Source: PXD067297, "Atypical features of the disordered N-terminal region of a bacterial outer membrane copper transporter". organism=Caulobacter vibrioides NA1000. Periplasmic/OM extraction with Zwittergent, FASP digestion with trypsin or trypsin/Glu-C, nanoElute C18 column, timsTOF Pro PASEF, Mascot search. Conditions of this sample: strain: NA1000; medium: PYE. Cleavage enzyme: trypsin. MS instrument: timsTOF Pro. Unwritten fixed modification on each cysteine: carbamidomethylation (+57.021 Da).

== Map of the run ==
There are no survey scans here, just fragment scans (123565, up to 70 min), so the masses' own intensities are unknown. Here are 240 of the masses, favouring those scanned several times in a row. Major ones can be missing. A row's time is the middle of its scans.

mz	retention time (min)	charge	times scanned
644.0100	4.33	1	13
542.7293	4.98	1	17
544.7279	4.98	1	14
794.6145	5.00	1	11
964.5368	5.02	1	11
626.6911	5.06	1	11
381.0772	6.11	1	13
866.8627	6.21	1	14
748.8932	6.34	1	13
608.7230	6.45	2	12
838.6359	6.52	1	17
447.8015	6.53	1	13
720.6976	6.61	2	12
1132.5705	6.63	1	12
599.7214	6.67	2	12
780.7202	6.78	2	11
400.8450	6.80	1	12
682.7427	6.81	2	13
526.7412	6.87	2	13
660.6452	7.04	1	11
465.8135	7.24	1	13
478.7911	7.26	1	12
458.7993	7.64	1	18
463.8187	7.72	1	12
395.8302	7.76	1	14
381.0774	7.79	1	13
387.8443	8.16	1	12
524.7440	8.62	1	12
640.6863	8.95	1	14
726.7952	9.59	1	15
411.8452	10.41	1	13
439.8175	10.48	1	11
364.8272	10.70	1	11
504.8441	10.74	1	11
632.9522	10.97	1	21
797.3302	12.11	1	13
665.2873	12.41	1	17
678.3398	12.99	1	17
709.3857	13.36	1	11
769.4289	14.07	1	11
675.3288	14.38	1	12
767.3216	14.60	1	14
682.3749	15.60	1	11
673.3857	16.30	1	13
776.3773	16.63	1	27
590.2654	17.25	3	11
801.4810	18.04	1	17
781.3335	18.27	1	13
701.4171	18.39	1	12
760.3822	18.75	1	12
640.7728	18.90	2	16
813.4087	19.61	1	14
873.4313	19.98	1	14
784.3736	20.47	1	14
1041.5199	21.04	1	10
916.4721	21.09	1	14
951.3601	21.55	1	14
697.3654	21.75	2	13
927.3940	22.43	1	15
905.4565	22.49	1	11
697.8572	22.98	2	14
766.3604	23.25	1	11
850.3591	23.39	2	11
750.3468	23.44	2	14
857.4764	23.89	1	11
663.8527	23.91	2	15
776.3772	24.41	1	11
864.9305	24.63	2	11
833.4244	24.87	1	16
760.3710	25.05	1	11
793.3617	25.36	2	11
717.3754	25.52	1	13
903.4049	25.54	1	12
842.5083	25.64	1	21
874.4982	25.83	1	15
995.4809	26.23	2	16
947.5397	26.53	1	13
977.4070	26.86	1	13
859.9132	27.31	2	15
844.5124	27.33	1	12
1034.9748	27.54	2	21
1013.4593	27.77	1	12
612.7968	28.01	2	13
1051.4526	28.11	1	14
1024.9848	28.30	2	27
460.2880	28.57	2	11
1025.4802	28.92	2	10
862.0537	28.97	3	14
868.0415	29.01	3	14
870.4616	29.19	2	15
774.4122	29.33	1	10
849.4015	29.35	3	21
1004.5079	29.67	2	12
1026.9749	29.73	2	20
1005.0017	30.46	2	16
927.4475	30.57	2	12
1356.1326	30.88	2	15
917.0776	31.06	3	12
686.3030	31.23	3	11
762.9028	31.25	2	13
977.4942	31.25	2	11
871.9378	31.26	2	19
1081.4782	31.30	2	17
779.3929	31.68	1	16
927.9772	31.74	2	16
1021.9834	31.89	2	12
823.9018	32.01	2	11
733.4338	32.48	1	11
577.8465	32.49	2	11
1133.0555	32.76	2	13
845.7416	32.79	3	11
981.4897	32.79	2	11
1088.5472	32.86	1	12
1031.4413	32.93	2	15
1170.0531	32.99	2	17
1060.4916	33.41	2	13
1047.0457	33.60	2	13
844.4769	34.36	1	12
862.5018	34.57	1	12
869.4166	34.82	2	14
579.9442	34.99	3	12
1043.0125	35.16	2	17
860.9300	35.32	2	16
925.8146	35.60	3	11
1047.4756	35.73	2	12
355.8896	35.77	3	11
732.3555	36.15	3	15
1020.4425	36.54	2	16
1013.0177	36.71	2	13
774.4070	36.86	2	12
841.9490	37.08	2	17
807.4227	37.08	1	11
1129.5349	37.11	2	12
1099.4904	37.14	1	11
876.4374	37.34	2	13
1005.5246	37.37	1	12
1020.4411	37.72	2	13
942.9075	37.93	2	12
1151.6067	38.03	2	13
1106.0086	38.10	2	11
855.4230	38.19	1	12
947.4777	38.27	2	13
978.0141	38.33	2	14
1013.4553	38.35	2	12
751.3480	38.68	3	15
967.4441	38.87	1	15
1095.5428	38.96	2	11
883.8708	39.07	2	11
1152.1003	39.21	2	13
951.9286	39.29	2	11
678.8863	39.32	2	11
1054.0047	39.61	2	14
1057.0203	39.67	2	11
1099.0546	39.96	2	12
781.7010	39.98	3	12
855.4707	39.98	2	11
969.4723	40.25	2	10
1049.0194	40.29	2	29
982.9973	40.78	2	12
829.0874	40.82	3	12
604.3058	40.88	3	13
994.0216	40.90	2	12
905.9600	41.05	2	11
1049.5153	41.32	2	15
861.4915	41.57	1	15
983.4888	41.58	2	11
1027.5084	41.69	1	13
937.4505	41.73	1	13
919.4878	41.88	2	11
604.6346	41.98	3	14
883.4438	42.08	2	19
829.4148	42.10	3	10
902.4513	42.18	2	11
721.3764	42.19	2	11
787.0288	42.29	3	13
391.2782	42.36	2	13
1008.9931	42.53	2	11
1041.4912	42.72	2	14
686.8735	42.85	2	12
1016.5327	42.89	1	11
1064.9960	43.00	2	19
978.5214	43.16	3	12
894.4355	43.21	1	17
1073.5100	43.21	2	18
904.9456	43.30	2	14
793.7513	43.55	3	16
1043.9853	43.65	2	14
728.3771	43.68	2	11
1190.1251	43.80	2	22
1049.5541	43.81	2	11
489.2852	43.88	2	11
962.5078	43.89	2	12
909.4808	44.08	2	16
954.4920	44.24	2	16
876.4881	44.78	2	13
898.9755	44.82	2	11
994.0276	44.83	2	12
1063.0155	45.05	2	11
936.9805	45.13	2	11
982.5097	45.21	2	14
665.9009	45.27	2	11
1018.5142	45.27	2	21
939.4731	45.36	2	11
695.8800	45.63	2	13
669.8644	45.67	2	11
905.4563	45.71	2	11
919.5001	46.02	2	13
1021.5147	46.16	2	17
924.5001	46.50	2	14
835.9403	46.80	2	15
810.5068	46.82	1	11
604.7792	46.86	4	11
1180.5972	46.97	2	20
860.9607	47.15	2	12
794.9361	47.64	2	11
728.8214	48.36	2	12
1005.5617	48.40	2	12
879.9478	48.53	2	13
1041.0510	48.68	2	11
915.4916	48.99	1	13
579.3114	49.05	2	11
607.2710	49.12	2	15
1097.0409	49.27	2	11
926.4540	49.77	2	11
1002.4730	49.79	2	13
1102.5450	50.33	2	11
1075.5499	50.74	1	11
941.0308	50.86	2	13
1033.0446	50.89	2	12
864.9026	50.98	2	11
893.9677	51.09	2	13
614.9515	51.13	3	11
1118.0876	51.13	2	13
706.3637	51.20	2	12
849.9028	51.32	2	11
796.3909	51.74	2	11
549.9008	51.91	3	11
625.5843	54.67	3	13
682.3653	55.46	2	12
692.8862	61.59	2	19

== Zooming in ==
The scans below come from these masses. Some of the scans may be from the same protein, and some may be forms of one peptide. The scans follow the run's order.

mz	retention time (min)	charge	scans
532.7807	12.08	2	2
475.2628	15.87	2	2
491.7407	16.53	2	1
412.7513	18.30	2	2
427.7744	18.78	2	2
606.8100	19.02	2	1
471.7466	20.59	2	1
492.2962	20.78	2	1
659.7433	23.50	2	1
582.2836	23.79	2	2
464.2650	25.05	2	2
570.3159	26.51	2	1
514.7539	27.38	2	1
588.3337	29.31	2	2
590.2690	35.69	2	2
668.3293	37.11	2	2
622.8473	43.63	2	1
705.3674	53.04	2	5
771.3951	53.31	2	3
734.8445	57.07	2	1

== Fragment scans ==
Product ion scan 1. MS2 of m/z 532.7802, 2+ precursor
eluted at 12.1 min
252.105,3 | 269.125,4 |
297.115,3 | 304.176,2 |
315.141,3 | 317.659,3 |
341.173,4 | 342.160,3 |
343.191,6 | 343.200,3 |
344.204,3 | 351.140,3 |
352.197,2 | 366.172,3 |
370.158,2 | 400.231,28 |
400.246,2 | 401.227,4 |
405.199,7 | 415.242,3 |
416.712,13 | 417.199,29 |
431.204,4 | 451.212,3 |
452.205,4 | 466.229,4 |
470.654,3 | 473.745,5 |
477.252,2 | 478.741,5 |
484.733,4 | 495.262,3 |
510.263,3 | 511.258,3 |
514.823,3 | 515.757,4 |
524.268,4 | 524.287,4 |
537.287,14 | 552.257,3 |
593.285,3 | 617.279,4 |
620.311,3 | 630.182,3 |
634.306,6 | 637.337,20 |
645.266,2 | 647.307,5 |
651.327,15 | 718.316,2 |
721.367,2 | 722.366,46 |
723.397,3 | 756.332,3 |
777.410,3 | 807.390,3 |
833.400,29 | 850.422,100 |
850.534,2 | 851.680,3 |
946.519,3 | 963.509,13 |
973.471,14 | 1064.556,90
Peptide call: TIQANHPQR (firm)
From: Phosphatidylglycerol--prolipoprotein diacylglyceryl transferase (lgt, B8GZV6)
Peak annotations: y5-17^2 317.659, b3 343.200, y3 400.231, y7-17^2 417.199, y8-17^2 473.745, b5-18 510.263, precursor-17^2 524.268, y4 537.287, y5-17 634.306, y5 651.327, y6 722.366, y7-17 833.400, y7 850.422, y8 963.509, precursor 1064.556

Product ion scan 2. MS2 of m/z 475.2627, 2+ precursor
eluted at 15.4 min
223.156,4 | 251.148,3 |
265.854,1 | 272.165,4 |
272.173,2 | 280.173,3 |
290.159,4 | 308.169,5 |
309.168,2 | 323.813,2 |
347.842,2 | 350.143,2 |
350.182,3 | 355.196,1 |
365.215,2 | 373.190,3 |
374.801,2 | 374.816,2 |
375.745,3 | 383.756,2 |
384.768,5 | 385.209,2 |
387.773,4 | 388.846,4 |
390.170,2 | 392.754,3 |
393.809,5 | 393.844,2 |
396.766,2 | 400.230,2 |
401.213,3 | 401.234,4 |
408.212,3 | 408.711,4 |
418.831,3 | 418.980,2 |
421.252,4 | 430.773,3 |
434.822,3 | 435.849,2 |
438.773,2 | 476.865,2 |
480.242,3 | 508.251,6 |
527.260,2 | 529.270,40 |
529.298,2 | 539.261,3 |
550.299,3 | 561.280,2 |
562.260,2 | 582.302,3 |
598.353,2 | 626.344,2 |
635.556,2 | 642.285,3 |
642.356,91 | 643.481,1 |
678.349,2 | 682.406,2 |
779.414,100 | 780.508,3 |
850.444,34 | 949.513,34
Peptide call: VAHLEQPR (firm)
From: Cell division protein FtsL (ftsL, A0A0H3CB25)
Peak annotations: int(HL-28) 223.156, int(HL) 251.148, y2 272.173, a3 280.173, b3-18 290.159, b3 308.169, y3 400.230, b4 421.252, int(HLEQ) 508.251, y4 529.270, b5 550.299, y5 642.356, b6 678.349, y6 779.414, y7 850.444, precursor 949.513

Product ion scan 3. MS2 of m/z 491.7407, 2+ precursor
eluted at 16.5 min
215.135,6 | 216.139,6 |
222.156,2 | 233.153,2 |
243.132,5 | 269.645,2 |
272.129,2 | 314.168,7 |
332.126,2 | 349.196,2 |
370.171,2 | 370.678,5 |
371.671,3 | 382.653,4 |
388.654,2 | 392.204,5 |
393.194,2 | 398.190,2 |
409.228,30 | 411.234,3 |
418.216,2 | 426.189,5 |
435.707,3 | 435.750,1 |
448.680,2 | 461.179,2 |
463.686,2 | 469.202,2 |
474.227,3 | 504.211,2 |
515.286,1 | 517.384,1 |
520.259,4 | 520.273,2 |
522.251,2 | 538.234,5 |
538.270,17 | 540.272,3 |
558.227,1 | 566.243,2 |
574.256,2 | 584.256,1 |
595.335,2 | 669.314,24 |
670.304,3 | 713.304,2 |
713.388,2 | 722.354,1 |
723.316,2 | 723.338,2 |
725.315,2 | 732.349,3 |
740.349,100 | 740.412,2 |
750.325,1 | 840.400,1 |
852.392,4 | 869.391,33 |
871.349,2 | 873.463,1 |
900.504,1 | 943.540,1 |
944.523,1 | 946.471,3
Peptide call: IEAMEPHR (firm)
From: HTH tetR-type domain-containing protein (CCNA_00529, A0A0H3C4W5)
Peak annotations: a2 215.135, b2 243.132, y4^2 269.645, b3 314.168, int(EAM) 332.126, y6^2 370.678, y3-17 392.204, y3 409.228, y7-18^2 426.189, y4-18 520.259, y4 538.270, b5 574.256, y5 669.314, y6-18 722.354, y6-17 723.316, y6 740.349, y7 869.391

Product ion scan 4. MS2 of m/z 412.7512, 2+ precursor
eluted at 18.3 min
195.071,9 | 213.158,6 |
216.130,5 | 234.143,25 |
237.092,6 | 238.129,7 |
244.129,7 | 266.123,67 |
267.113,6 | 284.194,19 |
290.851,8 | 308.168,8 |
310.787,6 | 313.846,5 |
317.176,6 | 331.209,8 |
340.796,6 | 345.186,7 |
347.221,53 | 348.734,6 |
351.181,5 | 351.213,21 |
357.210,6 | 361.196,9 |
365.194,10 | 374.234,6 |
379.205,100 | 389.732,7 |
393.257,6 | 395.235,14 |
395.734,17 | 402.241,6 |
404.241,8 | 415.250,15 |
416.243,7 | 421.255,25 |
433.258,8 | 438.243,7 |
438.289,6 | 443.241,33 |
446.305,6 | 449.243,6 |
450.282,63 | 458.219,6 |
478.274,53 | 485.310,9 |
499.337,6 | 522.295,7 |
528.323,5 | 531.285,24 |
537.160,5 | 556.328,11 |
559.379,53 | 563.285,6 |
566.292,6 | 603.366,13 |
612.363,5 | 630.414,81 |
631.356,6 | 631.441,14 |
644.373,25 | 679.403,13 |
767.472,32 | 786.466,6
Peptide call: GHALVISK (firm)
From: Adenosine 5'-monophosphoramidase (CCNA_02555, A0A0H3CAT7)
Peak annotations: int(LV) 213.158, y2-18 216.130, y2 234.143, a3 238.129, b3 266.123, int(ALV) 284.194, a4 351.213, b4-18 361.196, b4 379.205, precursor-17^2 404.241, int(HALV) 421.255, a5 450.282, b5 478.274, y5 559.379, y6 630.414, y7 767.472

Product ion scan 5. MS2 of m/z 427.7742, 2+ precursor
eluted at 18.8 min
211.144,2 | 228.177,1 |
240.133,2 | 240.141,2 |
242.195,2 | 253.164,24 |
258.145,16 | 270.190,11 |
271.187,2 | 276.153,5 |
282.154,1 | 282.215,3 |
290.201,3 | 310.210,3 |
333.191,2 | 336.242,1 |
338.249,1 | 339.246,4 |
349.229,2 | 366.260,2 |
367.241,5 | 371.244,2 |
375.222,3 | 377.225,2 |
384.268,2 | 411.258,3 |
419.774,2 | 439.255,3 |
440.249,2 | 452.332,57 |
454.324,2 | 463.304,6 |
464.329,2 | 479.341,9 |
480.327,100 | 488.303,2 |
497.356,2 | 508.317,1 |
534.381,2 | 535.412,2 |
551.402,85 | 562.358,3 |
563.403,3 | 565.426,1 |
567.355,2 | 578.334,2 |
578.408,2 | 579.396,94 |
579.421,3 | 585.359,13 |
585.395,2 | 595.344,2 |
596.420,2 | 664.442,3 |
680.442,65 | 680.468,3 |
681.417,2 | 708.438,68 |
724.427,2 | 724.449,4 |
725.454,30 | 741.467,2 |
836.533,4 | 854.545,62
Peptide call: LRPIVEK (firm)
From: Large ribosomal subunit protein bL17 (rplQ, B8H4G0)
Peak annotations: int(PI) 211.144, a2 242.195, b2-17 253.164, y2-18 258.145, b2 270.190, y2 276.153, b5^2 290.201, int(PIV) 310.210, a3 339.246, b3-18 349.229, b3 367.241, y3 375.222, int(PIVE) 439.255, a4 452.332, b4-17 463.304, b4 480.327, y4 488.303, a5 551.402, y5-18 567.355, b5 579.396, y5 585.359, a6 680.442, b6 708.438, y6-17 724.427, y6 741.467, precursor 854.545

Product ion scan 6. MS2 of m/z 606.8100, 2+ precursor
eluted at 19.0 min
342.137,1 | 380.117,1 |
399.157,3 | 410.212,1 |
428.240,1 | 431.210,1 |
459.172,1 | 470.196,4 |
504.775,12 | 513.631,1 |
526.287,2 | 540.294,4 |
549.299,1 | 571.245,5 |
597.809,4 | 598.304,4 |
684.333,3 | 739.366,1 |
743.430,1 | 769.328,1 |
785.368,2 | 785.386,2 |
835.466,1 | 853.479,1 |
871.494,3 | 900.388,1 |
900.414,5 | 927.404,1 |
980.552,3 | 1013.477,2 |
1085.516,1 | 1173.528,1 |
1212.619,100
Peptide call: KAIDTITAGHAD (firm)
From: Amino acid transporter (CCNA_00435, A0A0H3C3Q5)
Peak annotations: y3 342.137, y4 399.157, int(DTIT) 431.210, y5 470.196, b10^2 504.775, b11^2 540.294, y6 571.245, precursor-18^2 597.809, precursor-17^2 598.304, y7 684.333, b7 743.430, y8 785.386, b9-18 853.479, b9 871.494, y9 900.414, y10 1013.477, precursor 1212.619

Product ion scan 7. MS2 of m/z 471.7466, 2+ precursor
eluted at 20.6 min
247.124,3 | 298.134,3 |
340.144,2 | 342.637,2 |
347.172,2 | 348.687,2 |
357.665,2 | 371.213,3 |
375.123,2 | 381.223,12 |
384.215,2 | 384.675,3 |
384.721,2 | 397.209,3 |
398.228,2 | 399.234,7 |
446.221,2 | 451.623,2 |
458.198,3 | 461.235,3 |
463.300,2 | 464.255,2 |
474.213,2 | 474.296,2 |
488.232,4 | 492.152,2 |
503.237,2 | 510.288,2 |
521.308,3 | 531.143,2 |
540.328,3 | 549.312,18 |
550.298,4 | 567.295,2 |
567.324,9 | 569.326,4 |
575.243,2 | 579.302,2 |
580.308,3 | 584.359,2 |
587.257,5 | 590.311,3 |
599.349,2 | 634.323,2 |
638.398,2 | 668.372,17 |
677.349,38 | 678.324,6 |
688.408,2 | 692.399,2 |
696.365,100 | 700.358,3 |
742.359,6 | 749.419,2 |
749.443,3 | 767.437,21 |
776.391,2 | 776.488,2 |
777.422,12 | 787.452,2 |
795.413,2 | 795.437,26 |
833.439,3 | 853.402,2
Peptide call: ELRPAEVE (good)
From: Dual-specificity RNA pseudouridine synthase RluF (CCNA_00898, A0A0H3C4W2)
Peak annotations: y2 247.124, b6^2 348.687, b3-18 381.223, int(PAEV) 397.209, b7^2 398.228, b3 399.234, b5-18 549.312, b5-17 550.298, b5 567.324, a6 668.372, b6 696.365, y6 700.358, a7 767.437, b7-18 777.422, b7 795.437

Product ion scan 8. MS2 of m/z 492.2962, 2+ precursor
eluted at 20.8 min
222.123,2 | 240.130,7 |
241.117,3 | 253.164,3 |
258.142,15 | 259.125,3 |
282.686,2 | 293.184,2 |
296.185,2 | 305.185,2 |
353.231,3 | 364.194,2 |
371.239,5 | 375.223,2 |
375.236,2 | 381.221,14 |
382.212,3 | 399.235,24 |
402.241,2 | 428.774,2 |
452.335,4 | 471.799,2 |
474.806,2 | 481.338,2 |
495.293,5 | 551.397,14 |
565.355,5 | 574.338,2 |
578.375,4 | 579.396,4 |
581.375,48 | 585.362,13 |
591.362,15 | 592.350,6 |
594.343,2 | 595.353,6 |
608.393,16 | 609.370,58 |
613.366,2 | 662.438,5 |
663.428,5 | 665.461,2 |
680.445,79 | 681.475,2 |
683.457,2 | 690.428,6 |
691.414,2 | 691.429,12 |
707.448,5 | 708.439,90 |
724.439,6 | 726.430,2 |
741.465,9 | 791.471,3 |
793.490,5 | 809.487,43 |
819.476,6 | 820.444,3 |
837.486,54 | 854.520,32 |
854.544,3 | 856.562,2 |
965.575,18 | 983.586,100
Relative to scan 5, the neutral mass is about 129.04 Da heavier. Shared peaks include that scan's y3, y5 and y6. Shifted by that mass: scan 5's b2 to 399.235 (b3 here), b4 to 609.370 (b5 here), b5 to 708.439 (b6 here), b6 to 837.486 (b7 here).
Peptide call: ELRPIVEK (firm)
From: Large ribosomal subunit protein bL17 (rplQ, B8H4G0)
Peak annotations: b4-17^2 240.130, y2-18 258.142, y2-17 259.125, y5^2 293.184, b5-18^2 296.185, b5^2 305.185, y6^2 371.239, y3 375.223, b3-18 381.221, b3-17 382.212, b3 399.235, a5 581.375, y5 585.362, b5-18 591.362, b5-17 592.350, b5 609.370, a6 680.445, b6-18 690.428, b6-17 691.414, b6 708.439, y6-17 724.439, y6 741.465, a7 809.487, b7-18 819.476, b7-17 820.444, b7 837.486, y7 854.544, precursor 983.586

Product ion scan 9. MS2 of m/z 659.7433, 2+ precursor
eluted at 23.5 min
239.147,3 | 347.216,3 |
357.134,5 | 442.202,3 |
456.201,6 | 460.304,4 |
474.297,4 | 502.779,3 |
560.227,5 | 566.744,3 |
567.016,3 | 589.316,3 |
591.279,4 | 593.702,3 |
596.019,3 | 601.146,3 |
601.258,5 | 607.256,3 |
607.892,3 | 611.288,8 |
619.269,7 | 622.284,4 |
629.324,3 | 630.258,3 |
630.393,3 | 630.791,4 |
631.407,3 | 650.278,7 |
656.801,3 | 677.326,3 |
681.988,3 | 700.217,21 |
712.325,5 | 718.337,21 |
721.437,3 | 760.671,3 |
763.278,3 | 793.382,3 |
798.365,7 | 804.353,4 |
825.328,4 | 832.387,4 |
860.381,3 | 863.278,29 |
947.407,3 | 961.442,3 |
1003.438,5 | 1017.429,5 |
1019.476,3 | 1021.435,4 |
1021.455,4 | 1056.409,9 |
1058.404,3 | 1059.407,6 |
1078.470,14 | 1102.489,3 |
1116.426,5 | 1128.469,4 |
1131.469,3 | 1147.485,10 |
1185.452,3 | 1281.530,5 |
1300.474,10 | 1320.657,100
Peptide call: DSGPVYVNDAED, carrying a potassium ion in place of a proton (+37.956 Da) at an undetermined site (good)
From: Large ribosomal subunit protein bL17 (rplQ, B8H4G0)
Peak annotations: b4 357.134, b5 456.201, a6 591.279, y5 601.146, b6-18 601.258, b6 619.269, y6 700.217, b7 718.337, b8 832.387, y7 863.278, b9 947.407, y9 1059.407, y10 1116.426, b11 1147.485, y11-18 1185.452

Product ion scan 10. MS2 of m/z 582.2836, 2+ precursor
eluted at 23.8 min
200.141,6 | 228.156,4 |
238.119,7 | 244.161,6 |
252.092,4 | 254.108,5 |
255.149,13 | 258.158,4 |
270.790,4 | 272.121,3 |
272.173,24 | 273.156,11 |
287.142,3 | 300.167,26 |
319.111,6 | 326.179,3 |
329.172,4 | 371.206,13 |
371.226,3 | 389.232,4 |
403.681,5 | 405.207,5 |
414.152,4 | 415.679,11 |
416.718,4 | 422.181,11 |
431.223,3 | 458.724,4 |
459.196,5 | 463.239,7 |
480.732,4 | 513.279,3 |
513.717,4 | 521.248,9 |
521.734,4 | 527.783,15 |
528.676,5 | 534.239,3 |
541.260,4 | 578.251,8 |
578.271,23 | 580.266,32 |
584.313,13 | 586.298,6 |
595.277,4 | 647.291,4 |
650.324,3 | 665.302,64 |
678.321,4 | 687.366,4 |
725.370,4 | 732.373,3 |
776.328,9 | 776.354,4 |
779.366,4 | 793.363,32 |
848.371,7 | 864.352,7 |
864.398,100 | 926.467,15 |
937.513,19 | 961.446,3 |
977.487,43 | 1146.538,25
Peptide call: WLAQSGVCSR (firm)
From: Dual-specificity RNA pseudouridine synthase RluF (CCNA_00898, A0A0H3C4W2)
Peak annotations: a2 272.173, b2 300.167, b3 371.206, y3 422.181, y9-17^2 480.732, y4 521.248, y5 578.271, b5 586.298, y6-18 647.291, y6 665.302, y7-17 776.328, y7 793.363, y8 864.398, y9 977.487

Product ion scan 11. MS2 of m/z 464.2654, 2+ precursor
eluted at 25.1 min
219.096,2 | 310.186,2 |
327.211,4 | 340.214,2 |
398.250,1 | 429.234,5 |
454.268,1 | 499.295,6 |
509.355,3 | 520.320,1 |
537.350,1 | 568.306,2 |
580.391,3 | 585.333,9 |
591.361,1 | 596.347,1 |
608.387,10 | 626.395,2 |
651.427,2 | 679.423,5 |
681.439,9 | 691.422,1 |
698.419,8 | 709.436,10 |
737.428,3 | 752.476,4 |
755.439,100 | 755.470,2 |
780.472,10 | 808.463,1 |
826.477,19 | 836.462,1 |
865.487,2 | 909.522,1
Peptide call: TAGLRPLAE (firm)
From: CarD-family transcriptional regulator (CCNA_00690, A0A0H3C7K7)
Peak annotations: y2 219.096, int(GLR) 327.211, int(AGLR) 398.250, y4 429.234, b5 499.295, y5-17 568.306, y5 585.333, b6 596.347, a7 681.439, b7-18 691.422, y6 698.419, b7 709.436, y7-18 737.428, a8 752.476, y7 755.439, b8 780.472, y8-18 808.463, y8 826.477

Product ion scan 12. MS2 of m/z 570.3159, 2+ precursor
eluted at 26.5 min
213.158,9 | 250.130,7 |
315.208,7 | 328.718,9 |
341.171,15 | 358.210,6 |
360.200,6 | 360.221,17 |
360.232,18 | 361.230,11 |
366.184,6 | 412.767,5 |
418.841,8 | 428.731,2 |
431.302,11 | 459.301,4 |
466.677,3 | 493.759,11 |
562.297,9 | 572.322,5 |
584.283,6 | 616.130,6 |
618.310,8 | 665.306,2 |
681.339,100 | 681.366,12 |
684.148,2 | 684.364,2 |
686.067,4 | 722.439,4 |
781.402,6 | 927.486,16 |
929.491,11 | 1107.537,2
Peptide call: VLFVPGGSAHR (tentative)
From: ADP-heptose--LPS heptosyltransferase (CCNA_01103, A0A0H3C7B3), if the peptide is right
Peak annotations: b2 213.158, y7^2 341.171, b3 360.232, y3-17 366.184, a4 431.302, b4 459.301, y6 584.283, y7 681.339, y9 927.486

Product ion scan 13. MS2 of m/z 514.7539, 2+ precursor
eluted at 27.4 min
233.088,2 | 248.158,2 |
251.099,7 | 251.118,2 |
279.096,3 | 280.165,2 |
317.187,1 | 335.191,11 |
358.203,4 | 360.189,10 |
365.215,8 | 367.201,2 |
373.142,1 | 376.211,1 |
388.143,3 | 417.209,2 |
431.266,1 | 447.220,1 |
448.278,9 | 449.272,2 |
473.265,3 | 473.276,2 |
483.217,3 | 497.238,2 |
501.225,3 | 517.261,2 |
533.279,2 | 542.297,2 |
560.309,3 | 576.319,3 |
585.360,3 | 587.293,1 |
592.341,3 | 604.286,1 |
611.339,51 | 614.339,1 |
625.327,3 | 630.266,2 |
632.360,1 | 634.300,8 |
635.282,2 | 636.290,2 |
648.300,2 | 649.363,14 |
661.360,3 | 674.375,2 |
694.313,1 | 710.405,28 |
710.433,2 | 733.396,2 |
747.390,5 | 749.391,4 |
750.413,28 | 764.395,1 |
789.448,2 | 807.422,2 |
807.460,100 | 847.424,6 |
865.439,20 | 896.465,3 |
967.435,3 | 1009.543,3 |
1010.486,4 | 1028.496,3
Peptide call: YDTGNIFAK (firm)
From: Adenosine 5'-monophosphoramidase (CCNA_02555, A0A0H3CAT7)
Peak annotations: a2 251.099, b2 279.096, y3 365.215, y7-17^2 367.201, int(DTGN) 388.143, y5 592.341, y6 649.363, y7-17 733.396, y7 750.413, y8-18 847.424, y8 865.439, precursor 1028.496
Likely interfering peptide: GYPVYLSTK (2+), giving y2 248.158, y3 335.191, b4 417.209, y4 448.278, y5 611.339, y6 710.405, y7 807.460

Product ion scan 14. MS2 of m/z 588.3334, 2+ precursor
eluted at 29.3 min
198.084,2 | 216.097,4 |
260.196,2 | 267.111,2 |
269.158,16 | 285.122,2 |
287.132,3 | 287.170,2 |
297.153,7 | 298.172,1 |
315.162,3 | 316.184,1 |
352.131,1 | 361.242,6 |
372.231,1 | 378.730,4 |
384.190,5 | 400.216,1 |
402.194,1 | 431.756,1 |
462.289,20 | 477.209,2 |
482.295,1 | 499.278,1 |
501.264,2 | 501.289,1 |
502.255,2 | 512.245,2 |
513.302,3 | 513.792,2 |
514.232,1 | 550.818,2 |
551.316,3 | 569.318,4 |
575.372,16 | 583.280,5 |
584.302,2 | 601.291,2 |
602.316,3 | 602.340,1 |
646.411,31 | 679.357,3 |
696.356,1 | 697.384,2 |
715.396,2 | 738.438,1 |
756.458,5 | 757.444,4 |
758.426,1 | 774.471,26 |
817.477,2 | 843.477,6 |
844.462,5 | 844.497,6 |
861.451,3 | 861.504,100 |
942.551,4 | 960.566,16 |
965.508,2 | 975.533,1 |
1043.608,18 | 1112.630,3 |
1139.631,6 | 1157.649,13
Peptide call: GGTVSQALTTLK (firm)
From: CarD-family transcriptional regulator (CCNA_00690, A0A0H3C7K7)
Peak annotations: b3-18 198.084, b3 216.097, y2 260.196, int(SQA) 287.132, a4 287.170, b4-18 297.153, int(LTT-18) 298.172, b4 315.162, int(LTT) 316.184, y3 361.242, y7-18^2 378.730, b5-18 384.190, int(SQAL) 400.216, b5 402.194, y4 462.289, b6-18 512.245, y11-18^2 550.818, y5 575.372, b7-18 583.280, b7 601.291, y6 646.411, b8-18 696.356, y7-18 756.458, y7-17 757.444, y7 774.471, y8-17 844.462, y8 861.504, y9-18 942.551, y9 960.566, y10-18 1043.608

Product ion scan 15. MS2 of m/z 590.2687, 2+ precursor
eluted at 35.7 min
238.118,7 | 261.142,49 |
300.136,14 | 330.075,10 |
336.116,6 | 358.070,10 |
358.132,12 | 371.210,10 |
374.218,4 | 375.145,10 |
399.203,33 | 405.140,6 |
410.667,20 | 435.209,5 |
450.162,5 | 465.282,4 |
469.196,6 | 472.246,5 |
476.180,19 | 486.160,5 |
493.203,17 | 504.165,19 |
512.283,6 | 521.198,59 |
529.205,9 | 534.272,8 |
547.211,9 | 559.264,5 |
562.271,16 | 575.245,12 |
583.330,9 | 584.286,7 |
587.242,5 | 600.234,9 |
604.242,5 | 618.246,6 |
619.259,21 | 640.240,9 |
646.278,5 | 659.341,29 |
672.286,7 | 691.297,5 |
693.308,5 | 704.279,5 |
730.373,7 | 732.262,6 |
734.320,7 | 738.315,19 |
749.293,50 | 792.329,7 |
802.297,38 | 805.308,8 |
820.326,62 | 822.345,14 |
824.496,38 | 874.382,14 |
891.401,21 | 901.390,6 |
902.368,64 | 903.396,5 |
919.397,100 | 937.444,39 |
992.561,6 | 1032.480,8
Peptide call: YGDNAPMAVIE (firm)
From: Large ribosomal subunit protein bL17 (rplQ, B8H4G0)
Peak annotations: y2 261.142, int(APM) 300.136, b3 336.116, int(GDNA) 358.132, int(PMAV) 399.203, b4 450.162, a5 493.203, b5-17 504.165, b5 521.198, b6-18 600.234, b6 618.246, y6 659.341, y7 730.373, b7-17 732.262, b7 749.293, a8 792.329, b8 820.326, a9 891.401, b9-18 901.390, b9-17 902.368, b9 919.397, b10 1032.480

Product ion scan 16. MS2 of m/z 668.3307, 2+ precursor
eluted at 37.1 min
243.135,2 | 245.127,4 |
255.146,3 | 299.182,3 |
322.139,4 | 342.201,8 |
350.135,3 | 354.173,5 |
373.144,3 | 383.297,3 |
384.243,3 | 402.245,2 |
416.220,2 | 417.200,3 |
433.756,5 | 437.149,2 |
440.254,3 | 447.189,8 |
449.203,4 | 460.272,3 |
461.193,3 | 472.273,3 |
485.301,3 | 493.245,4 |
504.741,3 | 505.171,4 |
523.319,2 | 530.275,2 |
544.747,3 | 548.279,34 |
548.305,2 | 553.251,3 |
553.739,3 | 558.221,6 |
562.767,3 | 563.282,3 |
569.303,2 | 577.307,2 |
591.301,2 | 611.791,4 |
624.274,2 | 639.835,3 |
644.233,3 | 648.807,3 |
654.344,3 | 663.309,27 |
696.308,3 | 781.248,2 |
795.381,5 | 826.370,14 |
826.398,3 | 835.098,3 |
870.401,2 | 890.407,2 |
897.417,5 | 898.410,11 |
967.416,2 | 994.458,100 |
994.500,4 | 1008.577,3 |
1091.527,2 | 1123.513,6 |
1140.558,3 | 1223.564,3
Peptide call: LVEPAYDPFER (firm)
From: Uncharacterized protein (CCNA_01024, A0A0H3C8F9)
Peak annotations: int(PF) 245.127, b3 342.201, int(AYD) 350.135, int(PAYD) 447.189, y7^2 449.203, y4-18 530.275, y4 548.279, y9-18^2 553.251, y9-17^2 553.739, y10^2 611.791, y5 663.309, y6 826.370, y7 897.417, y8 994.458, y9 1123.513

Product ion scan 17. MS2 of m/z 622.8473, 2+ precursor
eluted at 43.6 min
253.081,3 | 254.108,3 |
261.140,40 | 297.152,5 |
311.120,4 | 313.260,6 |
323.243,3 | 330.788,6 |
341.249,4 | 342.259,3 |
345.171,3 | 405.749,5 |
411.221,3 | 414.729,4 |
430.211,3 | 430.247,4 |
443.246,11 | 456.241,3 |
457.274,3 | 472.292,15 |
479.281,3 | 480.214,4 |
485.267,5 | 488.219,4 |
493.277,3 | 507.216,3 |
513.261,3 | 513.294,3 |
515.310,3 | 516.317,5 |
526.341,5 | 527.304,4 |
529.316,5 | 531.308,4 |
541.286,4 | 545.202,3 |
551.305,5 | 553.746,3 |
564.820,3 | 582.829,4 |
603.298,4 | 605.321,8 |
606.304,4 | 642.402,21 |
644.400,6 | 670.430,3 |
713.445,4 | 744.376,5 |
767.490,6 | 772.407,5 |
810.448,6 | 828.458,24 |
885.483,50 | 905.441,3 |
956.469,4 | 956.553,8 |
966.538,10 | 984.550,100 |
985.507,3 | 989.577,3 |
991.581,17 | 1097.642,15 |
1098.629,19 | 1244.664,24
Peptide call: KLVMGIADGVLE (firm)
From: 3-hydroxydecanoyl-[acyl-carrier-protein] dehydratase (fabA, B8GVZ8)
Peak annotations: y2 261.140, a3 313.260, b3-18 323.243, b3 341.249, b8^2 414.729, b9^2 443.246, b4 472.292, b5 529.316, y6 603.298, b6 642.402, b7 713.445, b8-18 810.448, b8 828.458, b9 885.483, a10 956.553, b10-18 966.538, b10 984.550, y10-18 985.507, b11 1097.642

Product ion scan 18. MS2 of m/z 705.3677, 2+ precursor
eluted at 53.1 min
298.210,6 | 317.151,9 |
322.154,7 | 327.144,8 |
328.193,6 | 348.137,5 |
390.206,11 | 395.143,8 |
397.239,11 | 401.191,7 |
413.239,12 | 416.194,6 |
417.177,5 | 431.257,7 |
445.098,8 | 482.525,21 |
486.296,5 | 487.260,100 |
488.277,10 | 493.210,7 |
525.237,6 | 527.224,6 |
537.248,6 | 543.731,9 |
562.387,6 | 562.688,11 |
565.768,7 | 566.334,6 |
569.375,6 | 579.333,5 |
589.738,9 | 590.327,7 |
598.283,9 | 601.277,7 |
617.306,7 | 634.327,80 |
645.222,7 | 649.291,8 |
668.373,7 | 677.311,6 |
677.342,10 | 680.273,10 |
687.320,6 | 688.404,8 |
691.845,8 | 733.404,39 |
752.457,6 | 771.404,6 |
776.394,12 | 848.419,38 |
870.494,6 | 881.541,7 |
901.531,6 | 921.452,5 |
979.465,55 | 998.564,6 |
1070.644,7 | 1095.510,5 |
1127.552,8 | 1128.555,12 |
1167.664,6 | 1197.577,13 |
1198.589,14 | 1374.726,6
Peptide call: VLAFMDVFPQSR (firm)
From: Adenosine 5'-monophosphoramidase (CCNA_02555, A0A0H3CAT7)
Peak annotations: y3 390.206, y4 487.260, int(FMDV) 493.210, y5-17 617.306, y5 634.327, b6 677.342, y6 733.404, b7 776.394, y7 848.419, y8 979.465, y10 1197.577, y10 13C 1198.589

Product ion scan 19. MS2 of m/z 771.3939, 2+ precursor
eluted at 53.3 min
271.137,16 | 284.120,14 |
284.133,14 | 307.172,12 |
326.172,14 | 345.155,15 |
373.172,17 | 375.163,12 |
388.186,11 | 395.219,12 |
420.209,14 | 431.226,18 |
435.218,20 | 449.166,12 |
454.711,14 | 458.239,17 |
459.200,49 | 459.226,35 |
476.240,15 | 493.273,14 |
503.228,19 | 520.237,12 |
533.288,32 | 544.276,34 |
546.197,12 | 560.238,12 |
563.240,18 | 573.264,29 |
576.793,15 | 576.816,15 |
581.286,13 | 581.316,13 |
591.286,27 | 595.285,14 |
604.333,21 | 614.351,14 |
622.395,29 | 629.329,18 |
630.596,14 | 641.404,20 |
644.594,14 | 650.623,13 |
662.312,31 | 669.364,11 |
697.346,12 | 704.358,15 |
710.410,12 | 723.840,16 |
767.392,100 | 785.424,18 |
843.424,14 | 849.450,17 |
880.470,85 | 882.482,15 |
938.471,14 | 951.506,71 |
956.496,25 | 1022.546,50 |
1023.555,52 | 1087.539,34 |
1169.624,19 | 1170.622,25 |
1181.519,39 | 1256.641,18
Peptide call: ADVSFAALYALADSK (firm)
From: HTH tetR-type domain-containing protein (CCNA_00529, A0A0H3C4W5)
Peak annotations: b4 373.172, y4 420.209, b5 520.237, y5 533.288, b6-18 573.264, y11-17^2 576.793, b6 591.286, y6 604.333, b7 662.312, y13-18^2 669.364, y7 767.392, y8 880.470, b9 938.471, y9 951.506, y10 1022.546, y10 13C 1023.555, y11 1169.624, y11 13C 1170.622, y12 1256.641

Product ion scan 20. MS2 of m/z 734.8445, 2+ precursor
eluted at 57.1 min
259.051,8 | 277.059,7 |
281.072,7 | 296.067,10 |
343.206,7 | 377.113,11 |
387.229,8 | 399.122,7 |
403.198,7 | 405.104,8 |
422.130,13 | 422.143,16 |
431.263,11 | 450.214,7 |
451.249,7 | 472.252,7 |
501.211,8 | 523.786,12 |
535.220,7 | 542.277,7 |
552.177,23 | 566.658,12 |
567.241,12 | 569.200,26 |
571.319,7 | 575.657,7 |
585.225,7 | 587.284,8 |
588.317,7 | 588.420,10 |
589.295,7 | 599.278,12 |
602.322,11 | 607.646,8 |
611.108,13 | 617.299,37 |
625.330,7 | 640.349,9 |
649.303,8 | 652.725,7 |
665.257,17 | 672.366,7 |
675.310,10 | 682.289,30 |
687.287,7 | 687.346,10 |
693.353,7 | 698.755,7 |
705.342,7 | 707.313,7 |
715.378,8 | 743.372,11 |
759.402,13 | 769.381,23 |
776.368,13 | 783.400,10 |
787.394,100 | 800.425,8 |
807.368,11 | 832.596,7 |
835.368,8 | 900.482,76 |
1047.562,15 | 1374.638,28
Peptide call: VTDGPFGIIFCNE (fair)
From: Phosphatidylglycerol--prolipoprotein diacylglyceryl transferase (lgt, B8GZV6), if the peptide is right
Peak annotations: y3-17 405.104, y3 422.130, int(FGII) 431.263, y4-17 552.177, y4 569.200, a6 589.295, b6-18 599.278, b6 617.299, y5-17 665.257, y5 682.289, a8 759.402, b8-18 769.381, b8 787.394, y7-17 835.368, b9 900.482, b10 1047.562

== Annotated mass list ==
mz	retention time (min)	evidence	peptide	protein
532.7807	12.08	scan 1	TIQANHPQR	lgt
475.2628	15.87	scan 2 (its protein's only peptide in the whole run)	VAHLEQPR	ftsL (rests on one peptide)
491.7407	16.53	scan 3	IEAMEPHR	HTH tetR-type domain-containing protein (A0A0H3C4W5)
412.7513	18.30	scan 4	GHALVISK	Adenosine 5'-monophosphoramidase (A0A0H3CAT7)
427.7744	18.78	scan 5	LRPIVEK	rplQ
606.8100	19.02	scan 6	KAIDTITAGHAD	Amino acid transporter (A0A0H3C3Q5)
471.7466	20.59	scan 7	ELRPAEVE	Dual-specificity RNA pseudouridine synthase RluF (A0A0H3C4W2)
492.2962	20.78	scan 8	ELRPIVEK	rplQ
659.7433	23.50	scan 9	DSGPVYVNDAED with a potassium ion in place of a proton (+37.956 Da); the site is not settled	rplQ
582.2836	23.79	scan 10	WLAQSGVCSR	Dual-specificity RNA pseudouridine synthase RluF (A0A0H3C4W2)
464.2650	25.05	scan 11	TAGLRPLAE	CarD-family transcriptional regulator (A0A0H3C7K7)
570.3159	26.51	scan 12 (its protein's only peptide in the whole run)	VLFVPGGSAHR (uncertain)	ADP-heptose--LPS heptosyltransferase (A0A0H3C7B3), if the peptide is right (rests on one peptide)
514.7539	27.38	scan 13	YDTGNIFAK	Adenosine 5'-monophosphoramidase (A0A0H3CAT7)
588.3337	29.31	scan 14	GGTVSQALTTLK	CarD-family transcriptional regulator (A0A0H3C7K7)
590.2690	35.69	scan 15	YGDNAPMAVIE	rplQ
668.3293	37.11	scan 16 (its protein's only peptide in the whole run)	LVEPAYDPFER	Uncharacterized protein (A0A0H3C8F9) (rests on one peptide)
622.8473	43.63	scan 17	KLVMGIADGVLE	fabA
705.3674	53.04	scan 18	VLAFMDVFPQSR	Adenosine 5'-monophosphoramidase (A0A0H3CAT7)
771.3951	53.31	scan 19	ADVSFAALYALADSK	HTH tetR-type domain-containing protein (A0A0H3C4W5)
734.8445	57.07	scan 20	VTDGPFGIIFCNE (uncertain)	lgt, if the peptide is right

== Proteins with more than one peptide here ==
- Scans 3 and 19: 2 peptides of HTH tetR-type domain-containing protein (CCNA_00529, A0A0H3C4W5). These scans cover residues 34-48 and 86-93 of its 178 residues.
- Scans 4, 13 and 18: 3 peptides of Adenosine 5'-monophosphoramidase (CCNA_02555, A0A0H3CAT7). These scans cover residues 7-15 and 32-51 of its 144 residues.
- Scans 5, 8, 9 and 15: 4 peptides of Large ribosomal subunit protein bL17 (rplQ, B8H4G0). These scans cover residues 43-50, 104-114 and 126-137 of its 137 residues.
- Scans 7 and 10: 2 peptides of Dual-specificity RNA pseudouridine synthase RluF (CCNA_00898, A0A0H3C4W2). These scans cover residues 18-27 and 183-190 of its 255 residues.
- Scans 11 and 14: 2 peptides of CarD-family transcriptional regulator (CCNA_00690, A0A0H3C7K7). These scans cover residues 60-80 of its 167 residues.